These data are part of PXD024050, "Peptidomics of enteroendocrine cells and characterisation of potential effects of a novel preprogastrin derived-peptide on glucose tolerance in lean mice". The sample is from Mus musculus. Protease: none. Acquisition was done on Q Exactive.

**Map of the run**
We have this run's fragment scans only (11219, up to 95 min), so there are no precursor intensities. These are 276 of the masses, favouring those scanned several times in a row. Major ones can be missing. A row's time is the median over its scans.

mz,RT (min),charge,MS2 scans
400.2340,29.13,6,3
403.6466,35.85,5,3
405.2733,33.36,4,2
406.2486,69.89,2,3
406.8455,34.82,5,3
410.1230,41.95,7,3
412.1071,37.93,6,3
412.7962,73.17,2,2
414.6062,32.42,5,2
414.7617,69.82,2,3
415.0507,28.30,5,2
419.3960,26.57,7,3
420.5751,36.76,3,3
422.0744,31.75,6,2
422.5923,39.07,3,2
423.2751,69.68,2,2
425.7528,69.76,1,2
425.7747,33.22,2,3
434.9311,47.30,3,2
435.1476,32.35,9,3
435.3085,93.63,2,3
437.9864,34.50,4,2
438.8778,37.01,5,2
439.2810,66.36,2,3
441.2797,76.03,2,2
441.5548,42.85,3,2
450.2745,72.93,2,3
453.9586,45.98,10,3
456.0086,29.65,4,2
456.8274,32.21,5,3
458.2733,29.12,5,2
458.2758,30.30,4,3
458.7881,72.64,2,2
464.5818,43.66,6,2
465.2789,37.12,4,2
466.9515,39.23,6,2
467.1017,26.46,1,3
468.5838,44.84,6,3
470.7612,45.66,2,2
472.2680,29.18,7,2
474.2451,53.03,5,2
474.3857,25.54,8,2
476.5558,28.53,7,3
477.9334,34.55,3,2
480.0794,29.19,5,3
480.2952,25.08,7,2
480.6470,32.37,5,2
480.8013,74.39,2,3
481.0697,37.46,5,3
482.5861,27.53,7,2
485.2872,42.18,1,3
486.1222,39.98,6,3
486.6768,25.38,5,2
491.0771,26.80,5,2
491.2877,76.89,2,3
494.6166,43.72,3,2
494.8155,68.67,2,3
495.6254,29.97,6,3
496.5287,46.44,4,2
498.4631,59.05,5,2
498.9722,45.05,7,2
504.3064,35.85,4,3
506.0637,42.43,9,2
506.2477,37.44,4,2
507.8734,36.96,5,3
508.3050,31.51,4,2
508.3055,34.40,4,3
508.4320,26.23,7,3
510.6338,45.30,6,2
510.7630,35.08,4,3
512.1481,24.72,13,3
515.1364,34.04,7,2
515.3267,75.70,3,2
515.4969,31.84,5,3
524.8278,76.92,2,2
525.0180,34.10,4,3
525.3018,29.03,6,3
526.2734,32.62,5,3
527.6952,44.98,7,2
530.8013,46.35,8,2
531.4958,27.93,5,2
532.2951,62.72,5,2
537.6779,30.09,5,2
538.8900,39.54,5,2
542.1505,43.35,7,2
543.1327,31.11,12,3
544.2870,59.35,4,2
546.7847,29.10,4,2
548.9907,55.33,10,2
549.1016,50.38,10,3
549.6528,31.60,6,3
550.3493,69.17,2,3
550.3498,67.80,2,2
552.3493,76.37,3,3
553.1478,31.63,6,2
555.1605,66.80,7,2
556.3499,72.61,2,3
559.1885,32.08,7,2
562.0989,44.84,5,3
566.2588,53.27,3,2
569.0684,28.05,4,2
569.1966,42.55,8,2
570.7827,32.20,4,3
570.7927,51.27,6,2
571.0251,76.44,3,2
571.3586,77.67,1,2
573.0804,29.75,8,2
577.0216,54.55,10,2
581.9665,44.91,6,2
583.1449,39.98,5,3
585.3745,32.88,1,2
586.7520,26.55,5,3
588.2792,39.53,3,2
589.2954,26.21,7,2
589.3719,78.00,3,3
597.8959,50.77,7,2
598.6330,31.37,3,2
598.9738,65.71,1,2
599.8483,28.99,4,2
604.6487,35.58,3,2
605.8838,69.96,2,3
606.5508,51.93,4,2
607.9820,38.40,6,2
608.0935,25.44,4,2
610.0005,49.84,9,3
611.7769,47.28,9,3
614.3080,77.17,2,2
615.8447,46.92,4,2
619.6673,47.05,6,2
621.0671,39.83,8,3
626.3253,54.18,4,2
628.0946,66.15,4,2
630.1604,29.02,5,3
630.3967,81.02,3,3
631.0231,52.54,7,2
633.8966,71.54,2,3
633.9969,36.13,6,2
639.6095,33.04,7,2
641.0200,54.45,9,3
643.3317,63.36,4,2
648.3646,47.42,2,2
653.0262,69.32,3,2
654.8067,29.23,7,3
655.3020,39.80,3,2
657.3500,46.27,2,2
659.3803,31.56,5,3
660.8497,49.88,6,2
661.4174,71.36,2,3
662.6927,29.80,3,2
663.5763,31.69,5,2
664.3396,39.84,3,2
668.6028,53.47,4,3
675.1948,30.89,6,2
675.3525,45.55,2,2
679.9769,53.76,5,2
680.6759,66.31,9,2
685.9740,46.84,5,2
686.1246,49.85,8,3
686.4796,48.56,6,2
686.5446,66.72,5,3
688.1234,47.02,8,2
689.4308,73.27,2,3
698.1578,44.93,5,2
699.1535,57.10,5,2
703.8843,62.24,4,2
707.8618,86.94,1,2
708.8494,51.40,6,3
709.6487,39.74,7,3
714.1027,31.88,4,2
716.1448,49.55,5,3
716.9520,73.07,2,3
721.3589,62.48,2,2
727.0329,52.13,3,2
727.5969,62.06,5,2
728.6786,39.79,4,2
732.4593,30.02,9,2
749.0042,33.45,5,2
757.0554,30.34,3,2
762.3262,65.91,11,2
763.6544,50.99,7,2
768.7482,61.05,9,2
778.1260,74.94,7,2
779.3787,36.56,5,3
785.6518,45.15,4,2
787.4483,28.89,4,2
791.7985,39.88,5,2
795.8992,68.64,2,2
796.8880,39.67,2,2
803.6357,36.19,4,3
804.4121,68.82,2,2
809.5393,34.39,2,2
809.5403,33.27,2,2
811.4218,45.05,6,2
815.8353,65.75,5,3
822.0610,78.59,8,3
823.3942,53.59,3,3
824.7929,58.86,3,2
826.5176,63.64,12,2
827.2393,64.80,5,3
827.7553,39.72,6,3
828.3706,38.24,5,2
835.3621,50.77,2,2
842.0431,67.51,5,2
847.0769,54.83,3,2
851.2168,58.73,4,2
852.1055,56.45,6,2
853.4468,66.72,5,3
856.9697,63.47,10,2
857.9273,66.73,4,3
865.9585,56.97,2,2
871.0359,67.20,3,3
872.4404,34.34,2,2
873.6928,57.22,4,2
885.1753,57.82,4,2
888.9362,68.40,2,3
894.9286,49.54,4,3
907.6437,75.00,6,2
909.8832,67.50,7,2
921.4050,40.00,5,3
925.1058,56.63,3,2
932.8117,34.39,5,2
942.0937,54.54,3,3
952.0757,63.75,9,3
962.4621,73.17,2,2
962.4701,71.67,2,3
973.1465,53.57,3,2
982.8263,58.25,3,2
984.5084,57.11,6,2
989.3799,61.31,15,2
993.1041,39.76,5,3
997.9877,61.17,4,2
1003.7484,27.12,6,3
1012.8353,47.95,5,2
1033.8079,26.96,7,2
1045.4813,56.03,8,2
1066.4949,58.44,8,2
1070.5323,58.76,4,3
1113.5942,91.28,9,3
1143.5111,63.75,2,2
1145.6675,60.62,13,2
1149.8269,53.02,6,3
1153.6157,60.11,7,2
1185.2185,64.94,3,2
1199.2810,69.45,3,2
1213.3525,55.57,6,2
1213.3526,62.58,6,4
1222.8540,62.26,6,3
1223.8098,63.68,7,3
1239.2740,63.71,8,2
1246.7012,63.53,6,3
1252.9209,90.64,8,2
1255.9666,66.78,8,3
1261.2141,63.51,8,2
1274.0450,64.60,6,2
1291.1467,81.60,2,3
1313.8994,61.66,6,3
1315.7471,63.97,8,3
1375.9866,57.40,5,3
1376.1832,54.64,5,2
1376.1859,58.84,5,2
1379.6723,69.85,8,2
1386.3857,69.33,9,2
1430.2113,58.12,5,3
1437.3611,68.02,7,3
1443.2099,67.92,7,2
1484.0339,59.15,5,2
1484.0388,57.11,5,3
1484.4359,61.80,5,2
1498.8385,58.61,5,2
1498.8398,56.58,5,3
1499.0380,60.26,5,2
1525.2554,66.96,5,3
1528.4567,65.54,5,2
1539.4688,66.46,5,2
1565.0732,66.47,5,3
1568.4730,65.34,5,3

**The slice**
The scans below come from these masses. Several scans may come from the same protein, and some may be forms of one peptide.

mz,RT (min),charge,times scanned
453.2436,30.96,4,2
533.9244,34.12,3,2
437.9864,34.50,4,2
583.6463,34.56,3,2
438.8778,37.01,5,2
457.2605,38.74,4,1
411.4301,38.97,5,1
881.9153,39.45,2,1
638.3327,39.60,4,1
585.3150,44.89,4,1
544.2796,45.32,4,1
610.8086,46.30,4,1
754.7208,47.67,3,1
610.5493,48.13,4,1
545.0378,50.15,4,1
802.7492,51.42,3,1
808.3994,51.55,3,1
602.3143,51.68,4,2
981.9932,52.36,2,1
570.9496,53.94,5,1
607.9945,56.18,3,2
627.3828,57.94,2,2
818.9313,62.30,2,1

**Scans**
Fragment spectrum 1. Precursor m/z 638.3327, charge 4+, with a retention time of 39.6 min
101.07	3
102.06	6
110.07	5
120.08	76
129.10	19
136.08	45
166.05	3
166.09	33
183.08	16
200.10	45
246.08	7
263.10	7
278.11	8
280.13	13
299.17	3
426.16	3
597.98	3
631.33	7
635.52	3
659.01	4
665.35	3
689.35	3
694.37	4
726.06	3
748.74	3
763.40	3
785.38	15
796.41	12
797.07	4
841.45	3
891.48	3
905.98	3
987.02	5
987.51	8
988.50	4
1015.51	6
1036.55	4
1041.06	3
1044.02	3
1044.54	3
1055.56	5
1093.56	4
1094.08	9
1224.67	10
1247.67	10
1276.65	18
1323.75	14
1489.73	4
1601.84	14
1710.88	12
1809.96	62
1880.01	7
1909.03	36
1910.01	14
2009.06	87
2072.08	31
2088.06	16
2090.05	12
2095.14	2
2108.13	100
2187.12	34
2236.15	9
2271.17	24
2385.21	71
Fragment annotation:
Imm-Q	101.07
Imm-E	102.06
Imm-F	120.08
Imm-Y	136.08
y1	166.09
b2-NH3	183.08
b2	200.10
y2-NH3	263.10
internal-YN	278.11
y2	280.13
b3	299.17
y3-NH3	426.16
b8	785.38
b10-H2O	1036.55
b17	1880.01
b18	2009.06
b19	2108.13
b20	2271.17
b21	2385.21
Rank 1: AQVGGEKDLRRAKDINQEVYNF
Confidence in the match: high
Protein: Aconitate hydratase, mitochondrial (Aco2, Q99KI0)

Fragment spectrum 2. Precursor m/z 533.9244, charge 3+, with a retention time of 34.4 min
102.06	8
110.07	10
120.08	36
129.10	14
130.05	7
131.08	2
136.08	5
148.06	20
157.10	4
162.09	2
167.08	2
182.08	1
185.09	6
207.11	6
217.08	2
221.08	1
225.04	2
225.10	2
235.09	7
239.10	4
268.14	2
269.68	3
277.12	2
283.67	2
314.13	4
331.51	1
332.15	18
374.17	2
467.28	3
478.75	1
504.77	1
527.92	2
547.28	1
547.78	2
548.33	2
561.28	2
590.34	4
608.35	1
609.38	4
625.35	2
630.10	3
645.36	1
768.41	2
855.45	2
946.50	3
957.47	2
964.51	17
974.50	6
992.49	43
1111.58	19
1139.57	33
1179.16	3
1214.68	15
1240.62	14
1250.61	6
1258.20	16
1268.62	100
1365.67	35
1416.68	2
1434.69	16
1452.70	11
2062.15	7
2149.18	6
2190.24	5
Fragment annotation:
Imm-E	102.06
Imm-H	110.07
Imm-F	120.08
y1-H2O	130.05
y1	148.06
internal-PS-CO	157.10
internal-PS-H2O	167.08
internal-PS	185.09
y2-H2O	217.08
internal-SH	225.10
y2	235.09
b2	268.14
internal-FE	277.12
b5(2+)	283.67
y3-H2O	314.13
y3	332.15
internal-FEP	374.17
b4	467.28
precursor-H2O(3+)	527.92
b5-H2O	548.33
b10-H2O(2+)	561.28
b7	768.41
b8	855.45
a9	964.51
b9-H2O	974.50
b9	992.49
a10	1111.58
b10	1139.57
a11	1240.62
b11-H2O	1250.61
b11	1268.62
b12	1365.67
b13-H2O	1434.69
b13	1452.70
Rank 1: [-17.0265]-QRAKVAMSHFEPSE
Confidence in the match: very high
Protein: Aconitate hydratase, mitochondrial (Aco2, Q99KI0)

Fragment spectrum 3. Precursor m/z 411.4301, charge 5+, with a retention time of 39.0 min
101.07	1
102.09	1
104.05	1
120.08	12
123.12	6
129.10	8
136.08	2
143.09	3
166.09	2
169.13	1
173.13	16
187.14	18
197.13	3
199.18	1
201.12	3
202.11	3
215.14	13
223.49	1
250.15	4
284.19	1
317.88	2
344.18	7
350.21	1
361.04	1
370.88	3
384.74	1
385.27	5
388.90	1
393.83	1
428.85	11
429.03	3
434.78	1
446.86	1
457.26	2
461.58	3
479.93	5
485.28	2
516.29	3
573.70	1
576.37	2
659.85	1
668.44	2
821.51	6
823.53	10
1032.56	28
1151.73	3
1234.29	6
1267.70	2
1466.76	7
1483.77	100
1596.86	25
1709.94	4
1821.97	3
Fragment annotation:
Imm-Q	101.07
Imm-F	120.08
y1	166.09
a2	187.14
b2-H2O	197.13
b2	215.14
b3	344.18
b4	457.26
y12(3+)	461.58
y11	1267.70
y13-NH3	1466.76
y13	1483.77
y14	1596.86
y15	1709.94
y16-NH3	1821.97
Rank 1: TIEIITDRQSGKKRGFGF
Confidence in the match: high
Protein: Heterogeneous nuclear ribonucleoproteins A2/B1 (Hnrnpa2b1, O88569)

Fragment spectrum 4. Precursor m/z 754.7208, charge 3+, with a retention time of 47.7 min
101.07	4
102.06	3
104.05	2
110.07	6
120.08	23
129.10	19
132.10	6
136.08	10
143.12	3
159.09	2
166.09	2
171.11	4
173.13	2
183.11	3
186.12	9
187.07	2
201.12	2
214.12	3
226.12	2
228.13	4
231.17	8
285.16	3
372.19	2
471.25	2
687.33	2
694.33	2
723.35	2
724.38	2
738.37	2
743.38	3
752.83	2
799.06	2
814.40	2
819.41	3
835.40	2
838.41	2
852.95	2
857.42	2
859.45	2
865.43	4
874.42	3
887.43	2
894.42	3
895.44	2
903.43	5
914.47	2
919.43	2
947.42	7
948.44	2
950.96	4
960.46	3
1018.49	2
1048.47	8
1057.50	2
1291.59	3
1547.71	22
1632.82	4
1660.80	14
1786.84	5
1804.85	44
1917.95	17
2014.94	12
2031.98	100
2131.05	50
Fragment annotation:
Imm-Q	101.07
Imm-F	120.08
y1	132.10
internal-GL-CO	143.12
internal-GL	171.11
internal-IS-CO	173.13
internal-IS-H2O	183.11
internal-NV-CO	186.12
internal-DA	187.07
internal-IS	201.12
internal-NV	214.12
internal-LN	228.13
y2	231.17
internal-GLN	285.16
internal-KDAG	372.19
b16(2+)	874.42
b17-NH3(2+)	894.42
b18-NH3(2+)	950.96
b9	1048.47
b11	1291.59
b14	1547.71
b15	1660.80
b17-H2O	1786.84
b17	1804.85
b18	1917.95
b19-NH3	2014.94
b19	2031.98
b20	2131.05
Rank 1: FNDSQRQATKDAGQISGLNVL
Confidence in the match: very high
Protein: Stress-70 protein, mitochondrial (Hspa9, P38647)

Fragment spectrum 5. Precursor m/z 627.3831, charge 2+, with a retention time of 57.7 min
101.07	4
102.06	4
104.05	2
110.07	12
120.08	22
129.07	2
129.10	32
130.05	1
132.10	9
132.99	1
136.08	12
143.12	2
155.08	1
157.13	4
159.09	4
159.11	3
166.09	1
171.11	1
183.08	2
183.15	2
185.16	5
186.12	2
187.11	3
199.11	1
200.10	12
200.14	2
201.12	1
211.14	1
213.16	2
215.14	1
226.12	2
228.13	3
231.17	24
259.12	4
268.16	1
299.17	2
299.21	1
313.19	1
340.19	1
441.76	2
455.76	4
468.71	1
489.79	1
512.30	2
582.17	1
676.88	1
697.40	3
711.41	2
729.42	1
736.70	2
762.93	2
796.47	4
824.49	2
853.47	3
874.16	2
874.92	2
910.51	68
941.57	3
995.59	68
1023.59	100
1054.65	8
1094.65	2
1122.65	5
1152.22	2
Fragment annotation:
Imm-Q	101.07
y1	132.10
internal-GI-CO	143.12
internal-GI	171.11
b2-NH3	183.08
b2	200.10
y2-H2O	213.16
internal-GGI	228.13
y2	231.17
b3	313.19
b9(2+)	455.76
b10(2+)	512.30
b6	697.40
b7	796.47
b8	853.47
b9	910.51
y9	941.57
a10	995.59
b10	1023.59
y10	1054.65
b11	1122.65
Rank 1: AQILRDVGGIVL
Confidence in the match: very high
Protein: Aconitate hydratase, mitochondrial (Aco2, Q99KI0)

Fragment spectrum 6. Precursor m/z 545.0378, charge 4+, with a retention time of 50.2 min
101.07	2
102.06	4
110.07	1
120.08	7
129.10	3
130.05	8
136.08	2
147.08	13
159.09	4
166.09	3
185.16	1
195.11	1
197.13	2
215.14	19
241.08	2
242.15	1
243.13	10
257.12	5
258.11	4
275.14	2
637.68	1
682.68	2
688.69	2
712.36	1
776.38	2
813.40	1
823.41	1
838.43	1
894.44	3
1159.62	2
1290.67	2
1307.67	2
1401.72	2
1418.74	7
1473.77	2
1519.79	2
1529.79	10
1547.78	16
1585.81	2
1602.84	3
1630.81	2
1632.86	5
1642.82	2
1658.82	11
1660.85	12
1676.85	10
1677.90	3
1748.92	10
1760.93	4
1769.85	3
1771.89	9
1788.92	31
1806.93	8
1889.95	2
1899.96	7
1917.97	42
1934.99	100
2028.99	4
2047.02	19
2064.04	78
Fragment annotation:
Imm-Q	101.07
Imm-E	102.06
Imm-F	120.08
y1-NH3	130.05
y1	147.08
Imm-W	159.09
a2	215.14
internal-LQ	242.15
b2	243.13
y2-H2O	257.12
y2-NH3	258.11
y2	275.14
y17(3+)	688.69
y9	1159.62
b12	1401.72
b14	1660.85
y15	1748.92
b15-H2O	1771.89
y16-NH3	1917.97
y16	1934.99
y17-NH3	2047.02
y17	2064.04
Rank 1: IEWFRAGSALNRMKELQQ
Confidence in the match: high
Protein: Aconitate hydratase, mitochondrial (Aco2, Q99KI0)

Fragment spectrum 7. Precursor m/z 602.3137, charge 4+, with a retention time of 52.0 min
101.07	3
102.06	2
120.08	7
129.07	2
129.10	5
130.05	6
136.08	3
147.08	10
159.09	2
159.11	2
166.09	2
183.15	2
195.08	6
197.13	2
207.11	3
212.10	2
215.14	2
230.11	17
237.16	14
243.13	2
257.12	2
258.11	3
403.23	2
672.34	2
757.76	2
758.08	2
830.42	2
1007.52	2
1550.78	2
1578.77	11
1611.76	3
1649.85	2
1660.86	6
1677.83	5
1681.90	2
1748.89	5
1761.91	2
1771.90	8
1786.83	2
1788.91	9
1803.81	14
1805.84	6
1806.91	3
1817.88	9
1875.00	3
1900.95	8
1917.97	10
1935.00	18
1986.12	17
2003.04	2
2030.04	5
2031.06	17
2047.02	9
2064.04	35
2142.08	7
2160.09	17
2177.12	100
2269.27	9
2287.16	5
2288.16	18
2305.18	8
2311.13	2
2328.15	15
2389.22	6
Relative to scan 6, the neutral mass is about 229.10 Da heavier. The peaks in common include that scan's y1, y16 and y17.
Fragment annotation:
Imm-Q	101.07
Imm-E	102.06
Imm-F	120.08
y1-H2O	129.07
y1-NH3	130.05
y1	147.08
Imm-W	159.09
b2-H2O	212.10
internal-IE-CO	215.14
b2	230.11
internal-IE	243.13
y2-H2O	257.12
y2-NH3	258.11
b12-NH3(2+)	672.34
y16-NH3	1917.97
y16	1935.00
y17-NH3	2047.02
y17	2064.04
y18-NH3	2160.09
y18	2177.12
y19-H2O	2287.16
y19-NH3	2288.16
y19	2305.18
Rank 1: TQIEWFRAGSALNRMKELQQ
Confidence in the match: high
Protein: Aconitate hydratase, mitochondrial (Aco2, Q99KI0)

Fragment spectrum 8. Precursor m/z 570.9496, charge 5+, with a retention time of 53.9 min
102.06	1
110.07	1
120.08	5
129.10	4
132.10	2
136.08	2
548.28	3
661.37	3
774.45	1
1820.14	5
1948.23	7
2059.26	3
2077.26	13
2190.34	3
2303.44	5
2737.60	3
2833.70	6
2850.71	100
Fragment annotation:
Imm-E	102.06
y1	132.10
Imm-Y	136.08
b4	548.28
b5	661.37
b6	774.45
y15	1820.14
y16	1948.23
y17-H2O	2059.26
y17	2077.26
y18	2190.34
y19	2303.44
y22	2737.60
precursor	2850.71
Rank 1: IRYDLLEKNINIVRKRLNRPLTL
Confidence in the match: high
Protein: Aconitate hydratase, mitochondrial (Aco2, Q99KI0)

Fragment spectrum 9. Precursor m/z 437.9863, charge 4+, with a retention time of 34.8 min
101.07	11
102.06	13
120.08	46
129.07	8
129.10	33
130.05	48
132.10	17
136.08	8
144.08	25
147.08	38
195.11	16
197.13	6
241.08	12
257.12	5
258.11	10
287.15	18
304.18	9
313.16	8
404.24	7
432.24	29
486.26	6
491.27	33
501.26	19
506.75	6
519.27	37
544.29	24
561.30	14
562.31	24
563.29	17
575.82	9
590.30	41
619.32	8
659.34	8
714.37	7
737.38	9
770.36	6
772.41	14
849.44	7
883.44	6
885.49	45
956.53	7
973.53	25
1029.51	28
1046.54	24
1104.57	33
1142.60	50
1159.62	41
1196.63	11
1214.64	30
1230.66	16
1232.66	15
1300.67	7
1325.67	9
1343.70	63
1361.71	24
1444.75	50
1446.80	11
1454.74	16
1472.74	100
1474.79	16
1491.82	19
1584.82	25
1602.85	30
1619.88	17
Relative to scan 6, this peptide measures about 428.21 Da lighter. Recurring here: scan 6's y1 and y9. Moved by the same mass: scan 6's b12 to 973.53 (b9 here), b14 to 1232.66 (b11 here).
Fragment annotation:
Imm-Q	101.07
Imm-E	102.06
Imm-F	120.08
y1-H2O	129.07
y1-NH3	130.05
b2-NH3(2+)	144.08
y1	147.08
y2-H2O	257.12
y2-NH3	258.11
b2-NH3	287.15
b2	304.18
a4	404.24
b4	432.24
b5-H2O	501.26
b5	519.27
a6	562.31
b6	590.30
y11(2+)	659.34
y13-H2O(2+)	714.37
b9	973.53
y8-NH3	1029.51
y8	1046.54
b10	1104.57
y9-NH3	1142.60
y9	1159.62
b11-H2O	1214.64
y10	1230.66
b11	1232.66
y11-NH3	1300.67
b12-H2O	1343.70
b12	1361.71
a13	1446.80
b13	1474.79
b14-H2O	1584.82
b14	1602.85
Rank 1: FRAGSALNRMKELQQ
Confidence in the match: very high
Protein: Aconitate hydratase, mitochondrial (Aco2, Q99KI0)

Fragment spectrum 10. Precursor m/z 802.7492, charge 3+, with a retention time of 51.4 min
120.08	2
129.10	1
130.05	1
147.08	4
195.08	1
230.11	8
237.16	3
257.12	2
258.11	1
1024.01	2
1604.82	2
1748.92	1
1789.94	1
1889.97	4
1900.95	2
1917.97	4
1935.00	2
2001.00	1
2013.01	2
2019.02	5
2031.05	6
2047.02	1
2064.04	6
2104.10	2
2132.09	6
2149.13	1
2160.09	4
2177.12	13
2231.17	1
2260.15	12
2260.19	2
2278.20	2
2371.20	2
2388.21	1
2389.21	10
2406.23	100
The same neutral mass as scan 7, in a different charge state. The peaks in common include scan 7's b2, y1, y16, y17 and y18.
Fragment annotation:
Imm-F	120.08
y1-NH3	130.05
y1	147.08
b2	230.11
y2-H2O	257.12
y2-NH3	258.11
y17-NH3(2+)	1024.01
y15	1748.92
b16	1889.97
y16-NH3	1917.97
y16	1935.00
b17-H2O	2001.00
b17	2019.02
y17-NH3	2047.02
y17	2064.04
a18	2104.10
b18	2132.09
y18-NH3	2160.09
y18	2177.12
b19	2260.15
precursor	2406.23
Rank 1: TQIEWFRAGSALNRMKELQQ
Confidence in the match: high
Protein: Aconitate hydratase, mitochondrial (Aco2, Q99KI0)

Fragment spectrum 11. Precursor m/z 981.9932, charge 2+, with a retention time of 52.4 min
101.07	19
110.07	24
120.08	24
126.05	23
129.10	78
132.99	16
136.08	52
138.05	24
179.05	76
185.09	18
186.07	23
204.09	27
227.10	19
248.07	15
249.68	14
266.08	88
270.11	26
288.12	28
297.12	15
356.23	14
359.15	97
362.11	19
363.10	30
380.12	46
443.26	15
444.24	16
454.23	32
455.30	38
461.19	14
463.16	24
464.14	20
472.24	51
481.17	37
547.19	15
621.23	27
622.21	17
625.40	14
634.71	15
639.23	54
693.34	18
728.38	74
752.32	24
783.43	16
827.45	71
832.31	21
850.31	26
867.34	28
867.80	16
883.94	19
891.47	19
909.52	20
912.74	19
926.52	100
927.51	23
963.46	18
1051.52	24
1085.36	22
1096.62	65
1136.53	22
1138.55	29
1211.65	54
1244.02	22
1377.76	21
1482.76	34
Fragment annotation:
y1	179.05
y2-H2O	248.07
y2	266.08
b3-H2O	270.11
b3	288.12
internal-KGAV	356.23
b4	359.15
y3-H2O	362.11
y3-NH3	363.10
y3	380.12
a5	444.24
b5-H2O	454.23
y4-H2O	463.16
y4-NH3	464.14
b5	472.24
y4	481.17
y6-H2O	621.23
y6-NH3	622.21
y6	639.23
b8	728.38
y7	752.32
b17-H2O(2+)	783.43
b9	827.45
y8-NH3	850.31
y8	867.34
b10	926.52
b12	1096.62
y11	1136.53
b13	1211.65
Rank 1: ASEAIKGAVVGIDLGTTNSC[+57.0215]
Confidence in the match: very high
Protein: Stress-70 protein, mitochondrial (Hspa9, P38647)

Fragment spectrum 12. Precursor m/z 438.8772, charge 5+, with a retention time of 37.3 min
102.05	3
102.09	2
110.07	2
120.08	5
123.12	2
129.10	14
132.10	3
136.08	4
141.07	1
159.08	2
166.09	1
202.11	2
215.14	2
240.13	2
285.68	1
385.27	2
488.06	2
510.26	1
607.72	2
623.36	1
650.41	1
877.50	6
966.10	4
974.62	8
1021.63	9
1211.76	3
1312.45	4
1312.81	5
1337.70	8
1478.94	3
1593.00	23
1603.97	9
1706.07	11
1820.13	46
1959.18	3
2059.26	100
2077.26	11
Compared with scan 8, this peptide measures about 660.36 Da lighter. The peaks in common include scan 8's y1, y15 and y17.
Fragment annotation:
Imm-E	102.05
y1	132.10
a2	215.14
y16-NH3(2+)	966.10
y16(2+)	974.62
b17-NH3(2+)	1021.63
y13	1593.00
y14	1706.07
y15	1820.13
b17	2059.26
y17	2077.26
Rank 1: LEKNINIVRKRLNRPLTL
Confidence in the match: high
Protein: Aconitate hydratase, mitochondrial (Aco2, Q99KI0)

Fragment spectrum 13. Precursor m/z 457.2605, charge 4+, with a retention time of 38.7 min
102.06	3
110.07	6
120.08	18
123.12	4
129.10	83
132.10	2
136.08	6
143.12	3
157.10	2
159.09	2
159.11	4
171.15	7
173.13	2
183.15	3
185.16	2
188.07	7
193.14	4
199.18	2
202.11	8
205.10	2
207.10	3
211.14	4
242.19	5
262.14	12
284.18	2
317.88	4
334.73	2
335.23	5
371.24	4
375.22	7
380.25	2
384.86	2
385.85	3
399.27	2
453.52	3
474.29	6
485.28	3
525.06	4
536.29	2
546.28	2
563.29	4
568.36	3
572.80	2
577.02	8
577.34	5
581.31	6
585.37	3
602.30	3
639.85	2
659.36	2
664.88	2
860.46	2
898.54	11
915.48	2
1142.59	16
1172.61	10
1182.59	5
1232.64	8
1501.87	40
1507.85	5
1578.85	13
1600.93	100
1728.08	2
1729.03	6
Fragment annotation:
a2	129.10
b2	157.10
y2	262.14
y3	375.22
y4	474.29
b10(2+)	536.29
b11-NH3(2+)	563.29
b6	602.30
b11	1142.59
Rank 1: VGKDMANQVKAPLVLKD
Confidence in the match: high
Protein: Parkinson disease protein 7 homolog (Park7, Q99LX0)

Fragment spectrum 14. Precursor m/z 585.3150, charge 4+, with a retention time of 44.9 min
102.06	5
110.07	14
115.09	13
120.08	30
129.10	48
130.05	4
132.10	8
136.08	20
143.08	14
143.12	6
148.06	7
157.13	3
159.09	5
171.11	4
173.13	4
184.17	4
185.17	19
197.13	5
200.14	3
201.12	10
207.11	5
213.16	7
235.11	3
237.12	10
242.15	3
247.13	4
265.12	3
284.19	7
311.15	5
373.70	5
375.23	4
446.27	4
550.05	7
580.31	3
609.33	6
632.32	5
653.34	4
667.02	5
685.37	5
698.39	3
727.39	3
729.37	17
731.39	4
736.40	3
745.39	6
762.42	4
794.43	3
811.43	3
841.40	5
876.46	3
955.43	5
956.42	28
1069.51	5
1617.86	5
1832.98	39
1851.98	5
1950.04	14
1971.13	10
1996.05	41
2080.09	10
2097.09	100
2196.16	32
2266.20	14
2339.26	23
Fragment annotation:
Imm-E	102.06
Imm-H	110.07
a2	115.09
Imm-F	120.08
y1-H2O	130.05
Imm-Y	136.08
b2	143.08
internal-AV-CO	143.12
y1	148.06
Imm-W	159.09
internal-AV	171.11
internal-VT-CO	173.13
internal-AK	200.14
internal-VT	201.12
internal-YA-CO	207.11
internal-YA	235.11
internal-TY-CO	237.12
b3	242.15
y2	247.13
internal-TY	265.12
y6(2+)	373.70
y3	375.23
y4	446.27
y5	609.33
y6-NH3	729.37
y13	1617.86
y15	1832.98
y16	1996.05
y17-NH3	2080.09
y17	2097.09
y18	2196.16
Rank 1: AAVTYSKPRLATFWHYAKVE
Confidence in the match: very high
Protein: ATP synthase F(0) complex subunit g, mitochondrial (Atp5mg, Q9CPQ8)

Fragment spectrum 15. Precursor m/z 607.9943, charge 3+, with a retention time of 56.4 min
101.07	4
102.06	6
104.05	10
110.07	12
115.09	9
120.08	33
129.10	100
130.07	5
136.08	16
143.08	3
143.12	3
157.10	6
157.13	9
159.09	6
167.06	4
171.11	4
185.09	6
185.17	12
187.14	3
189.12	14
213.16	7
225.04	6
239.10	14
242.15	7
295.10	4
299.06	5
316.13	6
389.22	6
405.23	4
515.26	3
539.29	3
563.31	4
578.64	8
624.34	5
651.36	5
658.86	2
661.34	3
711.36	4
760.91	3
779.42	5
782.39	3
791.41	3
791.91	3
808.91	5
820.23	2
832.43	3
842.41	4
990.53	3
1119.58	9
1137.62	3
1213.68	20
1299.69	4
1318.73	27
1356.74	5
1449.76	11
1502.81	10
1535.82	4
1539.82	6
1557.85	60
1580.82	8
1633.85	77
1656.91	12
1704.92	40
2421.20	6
Fragment annotation:
Imm-E	102.06
Imm-M	104.05
Imm-F	120.08
y2-H2O	171.11
y2	189.12
b2	242.15
internal-PSM	316.13
b3	389.22
b10(2+)	624.34
b11-NH3(2+)	651.36
y14-NH3(2+)	782.39
b14-NH3(2+)	808.91
y8	832.43
b9	1119.58
b11	1318.73
b13	1502.81
y14	1580.82
b14	1633.85
Rank 1: [+42.0106]-AKFIRNFAEKAPSMVA
Confidence in the match: very high
Protein: ATP synthase F(0) complex subunit g, mitochondrial (Atp5mg, Q9CPQ8)

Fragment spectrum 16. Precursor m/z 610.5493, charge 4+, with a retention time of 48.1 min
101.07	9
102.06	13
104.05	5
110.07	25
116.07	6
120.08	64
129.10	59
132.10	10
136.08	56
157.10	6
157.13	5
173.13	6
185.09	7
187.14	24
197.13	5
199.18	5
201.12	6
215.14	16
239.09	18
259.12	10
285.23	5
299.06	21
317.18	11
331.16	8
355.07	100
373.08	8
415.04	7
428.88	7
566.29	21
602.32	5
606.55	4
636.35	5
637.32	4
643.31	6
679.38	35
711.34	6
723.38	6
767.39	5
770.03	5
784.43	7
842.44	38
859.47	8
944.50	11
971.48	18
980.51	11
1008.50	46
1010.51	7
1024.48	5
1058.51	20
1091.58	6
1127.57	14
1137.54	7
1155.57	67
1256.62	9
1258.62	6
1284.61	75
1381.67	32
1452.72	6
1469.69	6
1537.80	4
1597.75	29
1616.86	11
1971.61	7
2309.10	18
Fragment annotation:
Imm-Q	101.07
Imm-E	102.06
Imm-M	104.05
Imm-H	110.07
Imm-F	120.08
y1	132.10
Imm-Y	136.08
internal-PS-CO	157.10
internal-PS	185.09
b11(3+)	428.88
y4	566.29
y5	679.38
b7-NH3	767.39
b19(3+)	770.03
y6	842.44
b9-CH4SO	944.50
y7	971.48
a9	980.51
b9	1008.50
y8	1058.51
b10-CH4SO	1091.58
a10	1127.57
b10	1155.57
a11	1256.62
b11	1284.61
b12	1381.67
b14	1597.75
Rank 1: [-17.0265]-QRAKVAM[+15.9949]SHFEPSEYIRYDL
Confidence in the match: very high
Protein: Aconitate hydratase, mitochondrial (Aco2, Q99KI0)

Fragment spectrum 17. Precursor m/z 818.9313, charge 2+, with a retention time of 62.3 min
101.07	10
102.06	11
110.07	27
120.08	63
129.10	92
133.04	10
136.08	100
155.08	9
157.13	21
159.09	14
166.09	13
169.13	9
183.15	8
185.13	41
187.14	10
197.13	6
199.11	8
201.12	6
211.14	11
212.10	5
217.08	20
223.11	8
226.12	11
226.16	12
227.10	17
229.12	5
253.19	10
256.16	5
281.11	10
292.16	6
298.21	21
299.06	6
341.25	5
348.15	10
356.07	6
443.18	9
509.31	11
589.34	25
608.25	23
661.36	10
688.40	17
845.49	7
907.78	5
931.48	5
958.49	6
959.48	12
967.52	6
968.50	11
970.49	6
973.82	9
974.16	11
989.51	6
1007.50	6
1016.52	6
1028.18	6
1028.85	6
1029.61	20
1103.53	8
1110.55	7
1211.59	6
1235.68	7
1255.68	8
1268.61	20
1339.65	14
Fragment annotation:
Imm-E	102.06
Imm-F	120.08
a2	157.13
y1	166.09
b2	185.13
internal-AIA	256.16
y2	281.11
b3	298.21
internal-PETD	443.18
b6-H2O	509.31
y5	608.25
b10	1029.61
y9	1110.55
y10	1211.59
y11	1268.61
y12	1339.65
Rank 1: LAIAGTLKFNPETDF
Confidence in the match: very high
Protein: Aconitate hydratase, mitochondrial (Aco2, Q99KI0)

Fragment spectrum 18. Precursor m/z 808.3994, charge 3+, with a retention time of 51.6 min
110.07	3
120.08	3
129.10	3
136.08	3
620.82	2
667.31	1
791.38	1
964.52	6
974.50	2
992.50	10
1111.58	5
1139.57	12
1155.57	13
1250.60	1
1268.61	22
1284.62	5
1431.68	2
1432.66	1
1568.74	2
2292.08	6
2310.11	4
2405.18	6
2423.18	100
Against scan 16, this peptide measures about 15.99 Da lighter. Shifted by that mass: that scan's b9 to 992.50, b10 to 1139.57, b11 to 1268.61.
Fragment annotation:
Imm-H	110.07
Imm-F	120.08
Imm-Y	136.08
b14(2+)	791.38
a9	964.52
b9-H2O	974.50
b9	992.50
a10	1111.58
b10	1139.57
y9	1155.57
b11-H2O	1250.60
b11	1268.61
y10	1284.62
y11	1431.68
y12	1568.74
b19	2292.08
precursor	2423.18
Rank 1: [-17.0265]-QRAKVAMSHFEPSEYIRYDL
Confidence in the match: high
Protein: Aconitate hydratase, mitochondrial (Aco2, Q99KI0)

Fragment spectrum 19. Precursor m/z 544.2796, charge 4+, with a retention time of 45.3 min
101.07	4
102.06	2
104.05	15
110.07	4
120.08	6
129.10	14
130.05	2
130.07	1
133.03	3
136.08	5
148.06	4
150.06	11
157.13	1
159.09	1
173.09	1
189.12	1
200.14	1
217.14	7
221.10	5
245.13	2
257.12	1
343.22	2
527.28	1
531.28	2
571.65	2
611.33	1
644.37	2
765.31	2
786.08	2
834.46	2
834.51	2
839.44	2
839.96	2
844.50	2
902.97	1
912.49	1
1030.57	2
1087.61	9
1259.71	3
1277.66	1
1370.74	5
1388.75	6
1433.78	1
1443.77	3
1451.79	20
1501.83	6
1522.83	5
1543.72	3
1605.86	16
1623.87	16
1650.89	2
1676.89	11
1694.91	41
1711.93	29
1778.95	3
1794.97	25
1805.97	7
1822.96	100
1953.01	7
Fragment annotation:
Imm-M	104.05
y1	150.06
internal-AT	173.09
y2	221.10
b15-NH3(2+)	839.44
b12-H2O	1433.78
b12	1451.79
b13	1522.83
b14-H2O	1605.86
b14	1623.87
b15-H2O	1676.89
b15	1694.91
a16	1794.97
b16	1822.96
Rank 1: LRLRPDRVAMQDATAQMAM
Confidence in the match: high
Protein: Aconitate hydratase, mitochondrial (Aco2, Q99KI0)

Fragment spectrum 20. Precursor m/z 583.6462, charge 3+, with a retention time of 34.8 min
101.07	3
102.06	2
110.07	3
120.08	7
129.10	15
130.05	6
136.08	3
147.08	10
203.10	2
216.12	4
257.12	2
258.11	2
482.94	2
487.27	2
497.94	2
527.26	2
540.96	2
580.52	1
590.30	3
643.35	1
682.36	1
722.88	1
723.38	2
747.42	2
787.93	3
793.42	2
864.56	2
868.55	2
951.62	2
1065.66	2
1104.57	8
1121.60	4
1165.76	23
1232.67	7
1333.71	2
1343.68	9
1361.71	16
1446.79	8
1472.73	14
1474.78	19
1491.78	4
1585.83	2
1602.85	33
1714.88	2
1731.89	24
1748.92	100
Same neutral mass as scan 9, in a different charge state and at about the same time. Shared peaks include that scan's b6, b10, b11, b12, b13, b14 and y1.
Fragment annotation:
Imm-Q	101.07
Imm-E	102.06
Imm-F	120.08
y1-NH3	130.05
y1	147.08
y2-H2O	257.12
y2-NH3	258.11
b9(2+)	487.27
b6	590.30
y13(2+)	723.38
b14-NH3(2+)	793.42
b10	1104.57
b11	1232.67
a12	1333.71
b12	1361.71
a13	1446.79
b13	1474.78
b14-NH3	1585.83
b14	1602.85
precursor	1748.92
Rank 1: FRAGSALNRMKELQQ
Confidence in the match: very high
Protein: Aconitate hydratase, mitochondrial (Aco2, Q99KI0)

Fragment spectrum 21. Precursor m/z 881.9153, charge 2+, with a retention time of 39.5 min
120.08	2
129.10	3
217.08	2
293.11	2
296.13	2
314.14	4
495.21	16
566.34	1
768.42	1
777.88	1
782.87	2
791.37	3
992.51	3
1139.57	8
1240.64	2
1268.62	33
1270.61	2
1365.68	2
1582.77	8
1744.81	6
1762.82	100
Relative to scan 2, this peptide measures about 163.06 Da heavier. Shared peaks include scan 2's b7, b9, b10, b11 and b12. Shifted by that mass: that scan's y3 to 495.21 (y4 here).
Fragment annotation:
Imm-F	120.08
y2-H2O	293.11
internal-EPS-H2O	296.13
internal-EPS	314.14
y4	495.21
b5	566.34
b7	768.42
b14-NH3(2+)	782.87
b14(2+)	791.37
b9	992.51
b10	1139.57
b11	1268.62
b12	1365.68
precursor	1762.82
Rank 1: [-17.0265]-QRAKVAMSHFEPSEY
Confidence in the match: very high
Protein: Aconitate hydratase, mitochondrial (Aco2, Q99KI0)

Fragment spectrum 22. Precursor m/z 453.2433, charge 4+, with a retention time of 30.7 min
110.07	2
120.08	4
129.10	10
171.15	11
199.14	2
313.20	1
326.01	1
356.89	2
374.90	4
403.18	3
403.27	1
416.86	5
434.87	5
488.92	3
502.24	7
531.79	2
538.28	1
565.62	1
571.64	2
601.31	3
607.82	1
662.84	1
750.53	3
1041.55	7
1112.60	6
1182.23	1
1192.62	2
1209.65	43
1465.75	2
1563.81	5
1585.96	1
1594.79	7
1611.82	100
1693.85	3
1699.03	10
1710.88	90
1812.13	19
Fragment annotation:
Imm-F	120.08
a2	171.15
b2	199.14
internal-MRD	403.18
internal-VMRD	502.24
b5	601.31
y12(2+)	662.84
y9	1041.55
y10	1112.60
y11-NH3	1192.62
y11	1209.65
y14-NH3	1594.79
y14	1611.82
y15-NH3	1693.85
y15	1710.88
Rank 1: VVMRDPASKRSRGFGF
Confidence in the match: high
Protein: Heterogeneous nuclear ribonucleoproteins A2/B1 (Hnrnpa2b1, O88569)

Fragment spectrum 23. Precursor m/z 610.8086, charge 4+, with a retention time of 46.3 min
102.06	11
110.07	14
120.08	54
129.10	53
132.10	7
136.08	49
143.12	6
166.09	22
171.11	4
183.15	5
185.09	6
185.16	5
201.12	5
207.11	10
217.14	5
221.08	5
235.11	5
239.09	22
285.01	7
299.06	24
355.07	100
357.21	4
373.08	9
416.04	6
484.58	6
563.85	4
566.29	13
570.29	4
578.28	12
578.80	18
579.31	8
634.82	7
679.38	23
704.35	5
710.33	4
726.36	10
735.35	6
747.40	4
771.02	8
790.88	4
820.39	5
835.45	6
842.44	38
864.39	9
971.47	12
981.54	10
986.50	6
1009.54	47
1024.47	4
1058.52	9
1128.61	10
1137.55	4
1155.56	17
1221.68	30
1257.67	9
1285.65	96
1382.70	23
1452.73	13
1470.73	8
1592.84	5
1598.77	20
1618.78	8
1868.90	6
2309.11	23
Against scan 18, this peptide measures about 17.03 Da heavier. Recurring here: that scan's y9. Moved by the same mass: scan 18's b9 to 1009.54, b11 to 1285.65, b19 to 2309.11.
Fragment annotation:
Imm-E	102.06
Imm-H	110.07
Imm-F	120.08
y1	132.10
Imm-Y	136.08
internal-VA-CO	143.12
internal-VA	171.11
internal-PS	185.09
y4	566.29
b10-NH3(2+)	570.29
y9(2+)	578.28
b10(2+)	578.80
b11-NH3(2+)	634.82
y5	679.38
b13-H2O(2+)	726.36
b14-H2O(2+)	790.88
y6	842.44
y7	971.47
a9	981.54
b9	1009.54
y8	1058.52
y9-H2O	1137.55
y9	1155.56
b11	1285.65
b12	1382.70
b14	1598.77
b19	2309.11
Rank 1: QRAKVAMSHFEPSEYIRYDL
Confidence in the match: high
Protein: Aconitate hydratase, mitochondrial (Aco2, Q99KI0)

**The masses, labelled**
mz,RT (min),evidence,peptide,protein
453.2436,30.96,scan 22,VVMRDPASKRSRGFGF,Hnrnpa2b1
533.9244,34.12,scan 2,[-17.0265]-QRAKVAMSHFEPSE,Aco2
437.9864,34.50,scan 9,FRAGSALNRMKELQQ,Aco2
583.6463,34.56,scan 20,FRAGSALNRMKELQQ,Aco2
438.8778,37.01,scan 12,LEKNINIVRKRLNRPLTL,Aco2
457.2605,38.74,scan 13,VGKDMANQVKAPLVLKD,Park7
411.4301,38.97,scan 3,TIEIITDRQSGKKRGFGF,Hnrnpa2b1
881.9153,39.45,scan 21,[-17.0265]-QRAKVAMSHFEPSEY,Aco2
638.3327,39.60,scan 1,AQVGGEKDLRRAKDINQEVYNF,Aco2
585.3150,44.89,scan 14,AAVTYSKPRLATFWHYAKVE,Atp5mg
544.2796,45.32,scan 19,LRLRPDRVAMQDATAQMAM,Aco2
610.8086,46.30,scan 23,QRAKVAMSHFEPSEYIRYDL,Aco2
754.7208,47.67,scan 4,FNDSQRQATKDAGQISGLNVL,Hspa9
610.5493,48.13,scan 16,[-17.0265]-QRAKVAM[+15.9949]SHFEPSEYIRYDL,Aco2
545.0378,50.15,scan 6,IEWFRAGSALNRMKELQQ,Aco2
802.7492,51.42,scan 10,TQIEWFRAGSALNRMKELQQ,Aco2
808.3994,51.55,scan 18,[-17.0265]-QRAKVAMSHFEPSEYIRYDL,Aco2
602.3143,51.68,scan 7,TQIEWFRAGSALNRMKELQQ,Aco2
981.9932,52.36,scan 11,ASEAIKGAVVGIDLGTTNSC[+57.0215],Hspa9
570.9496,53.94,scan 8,IRYDLLEKNINIVRKRLNRPLTL,Aco2
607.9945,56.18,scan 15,[+42.0106]-AKFIRNFAEKAPSMVA,Atp5mg
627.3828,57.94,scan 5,AQILRDVGGIVL,Aco2
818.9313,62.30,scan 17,LAIAGTLKFNPETDF,Aco2

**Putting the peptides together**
- Scans 1, 2, 5, 6, 7, 8, 9, 10, 12, 16, 17, 18, 19, 20, 21 and 23: 12 peptides of Aconitate hydratase, mitochondrial (Aco2, Q99KI0). These scans cover residues 28-65, 89-107, 132-153, 433-444, 499-513 and 761-780 of its 780 residues.
- Scans 3 and 22: 2 peptides of Heterogeneous nuclear ribonucleoproteins A2/B1 (Hnrnpa2b1, O88569). These scans cover residues 51-66 and 140-157 of its 353 residues.
- Scans 4 and 11: 2 peptides of Stress-70 protein, mitochondrial (Hspa9, P38647). These scans cover residues 47-66 and 197-217 of its 679 residues.
- Scans 14 and 15: 2 peptides of ATP synthase F(0) complex subunit g, mitochondrial (Atp5mg, Q9CPQ8). These scans cover residues 2-37 of its 103 residues.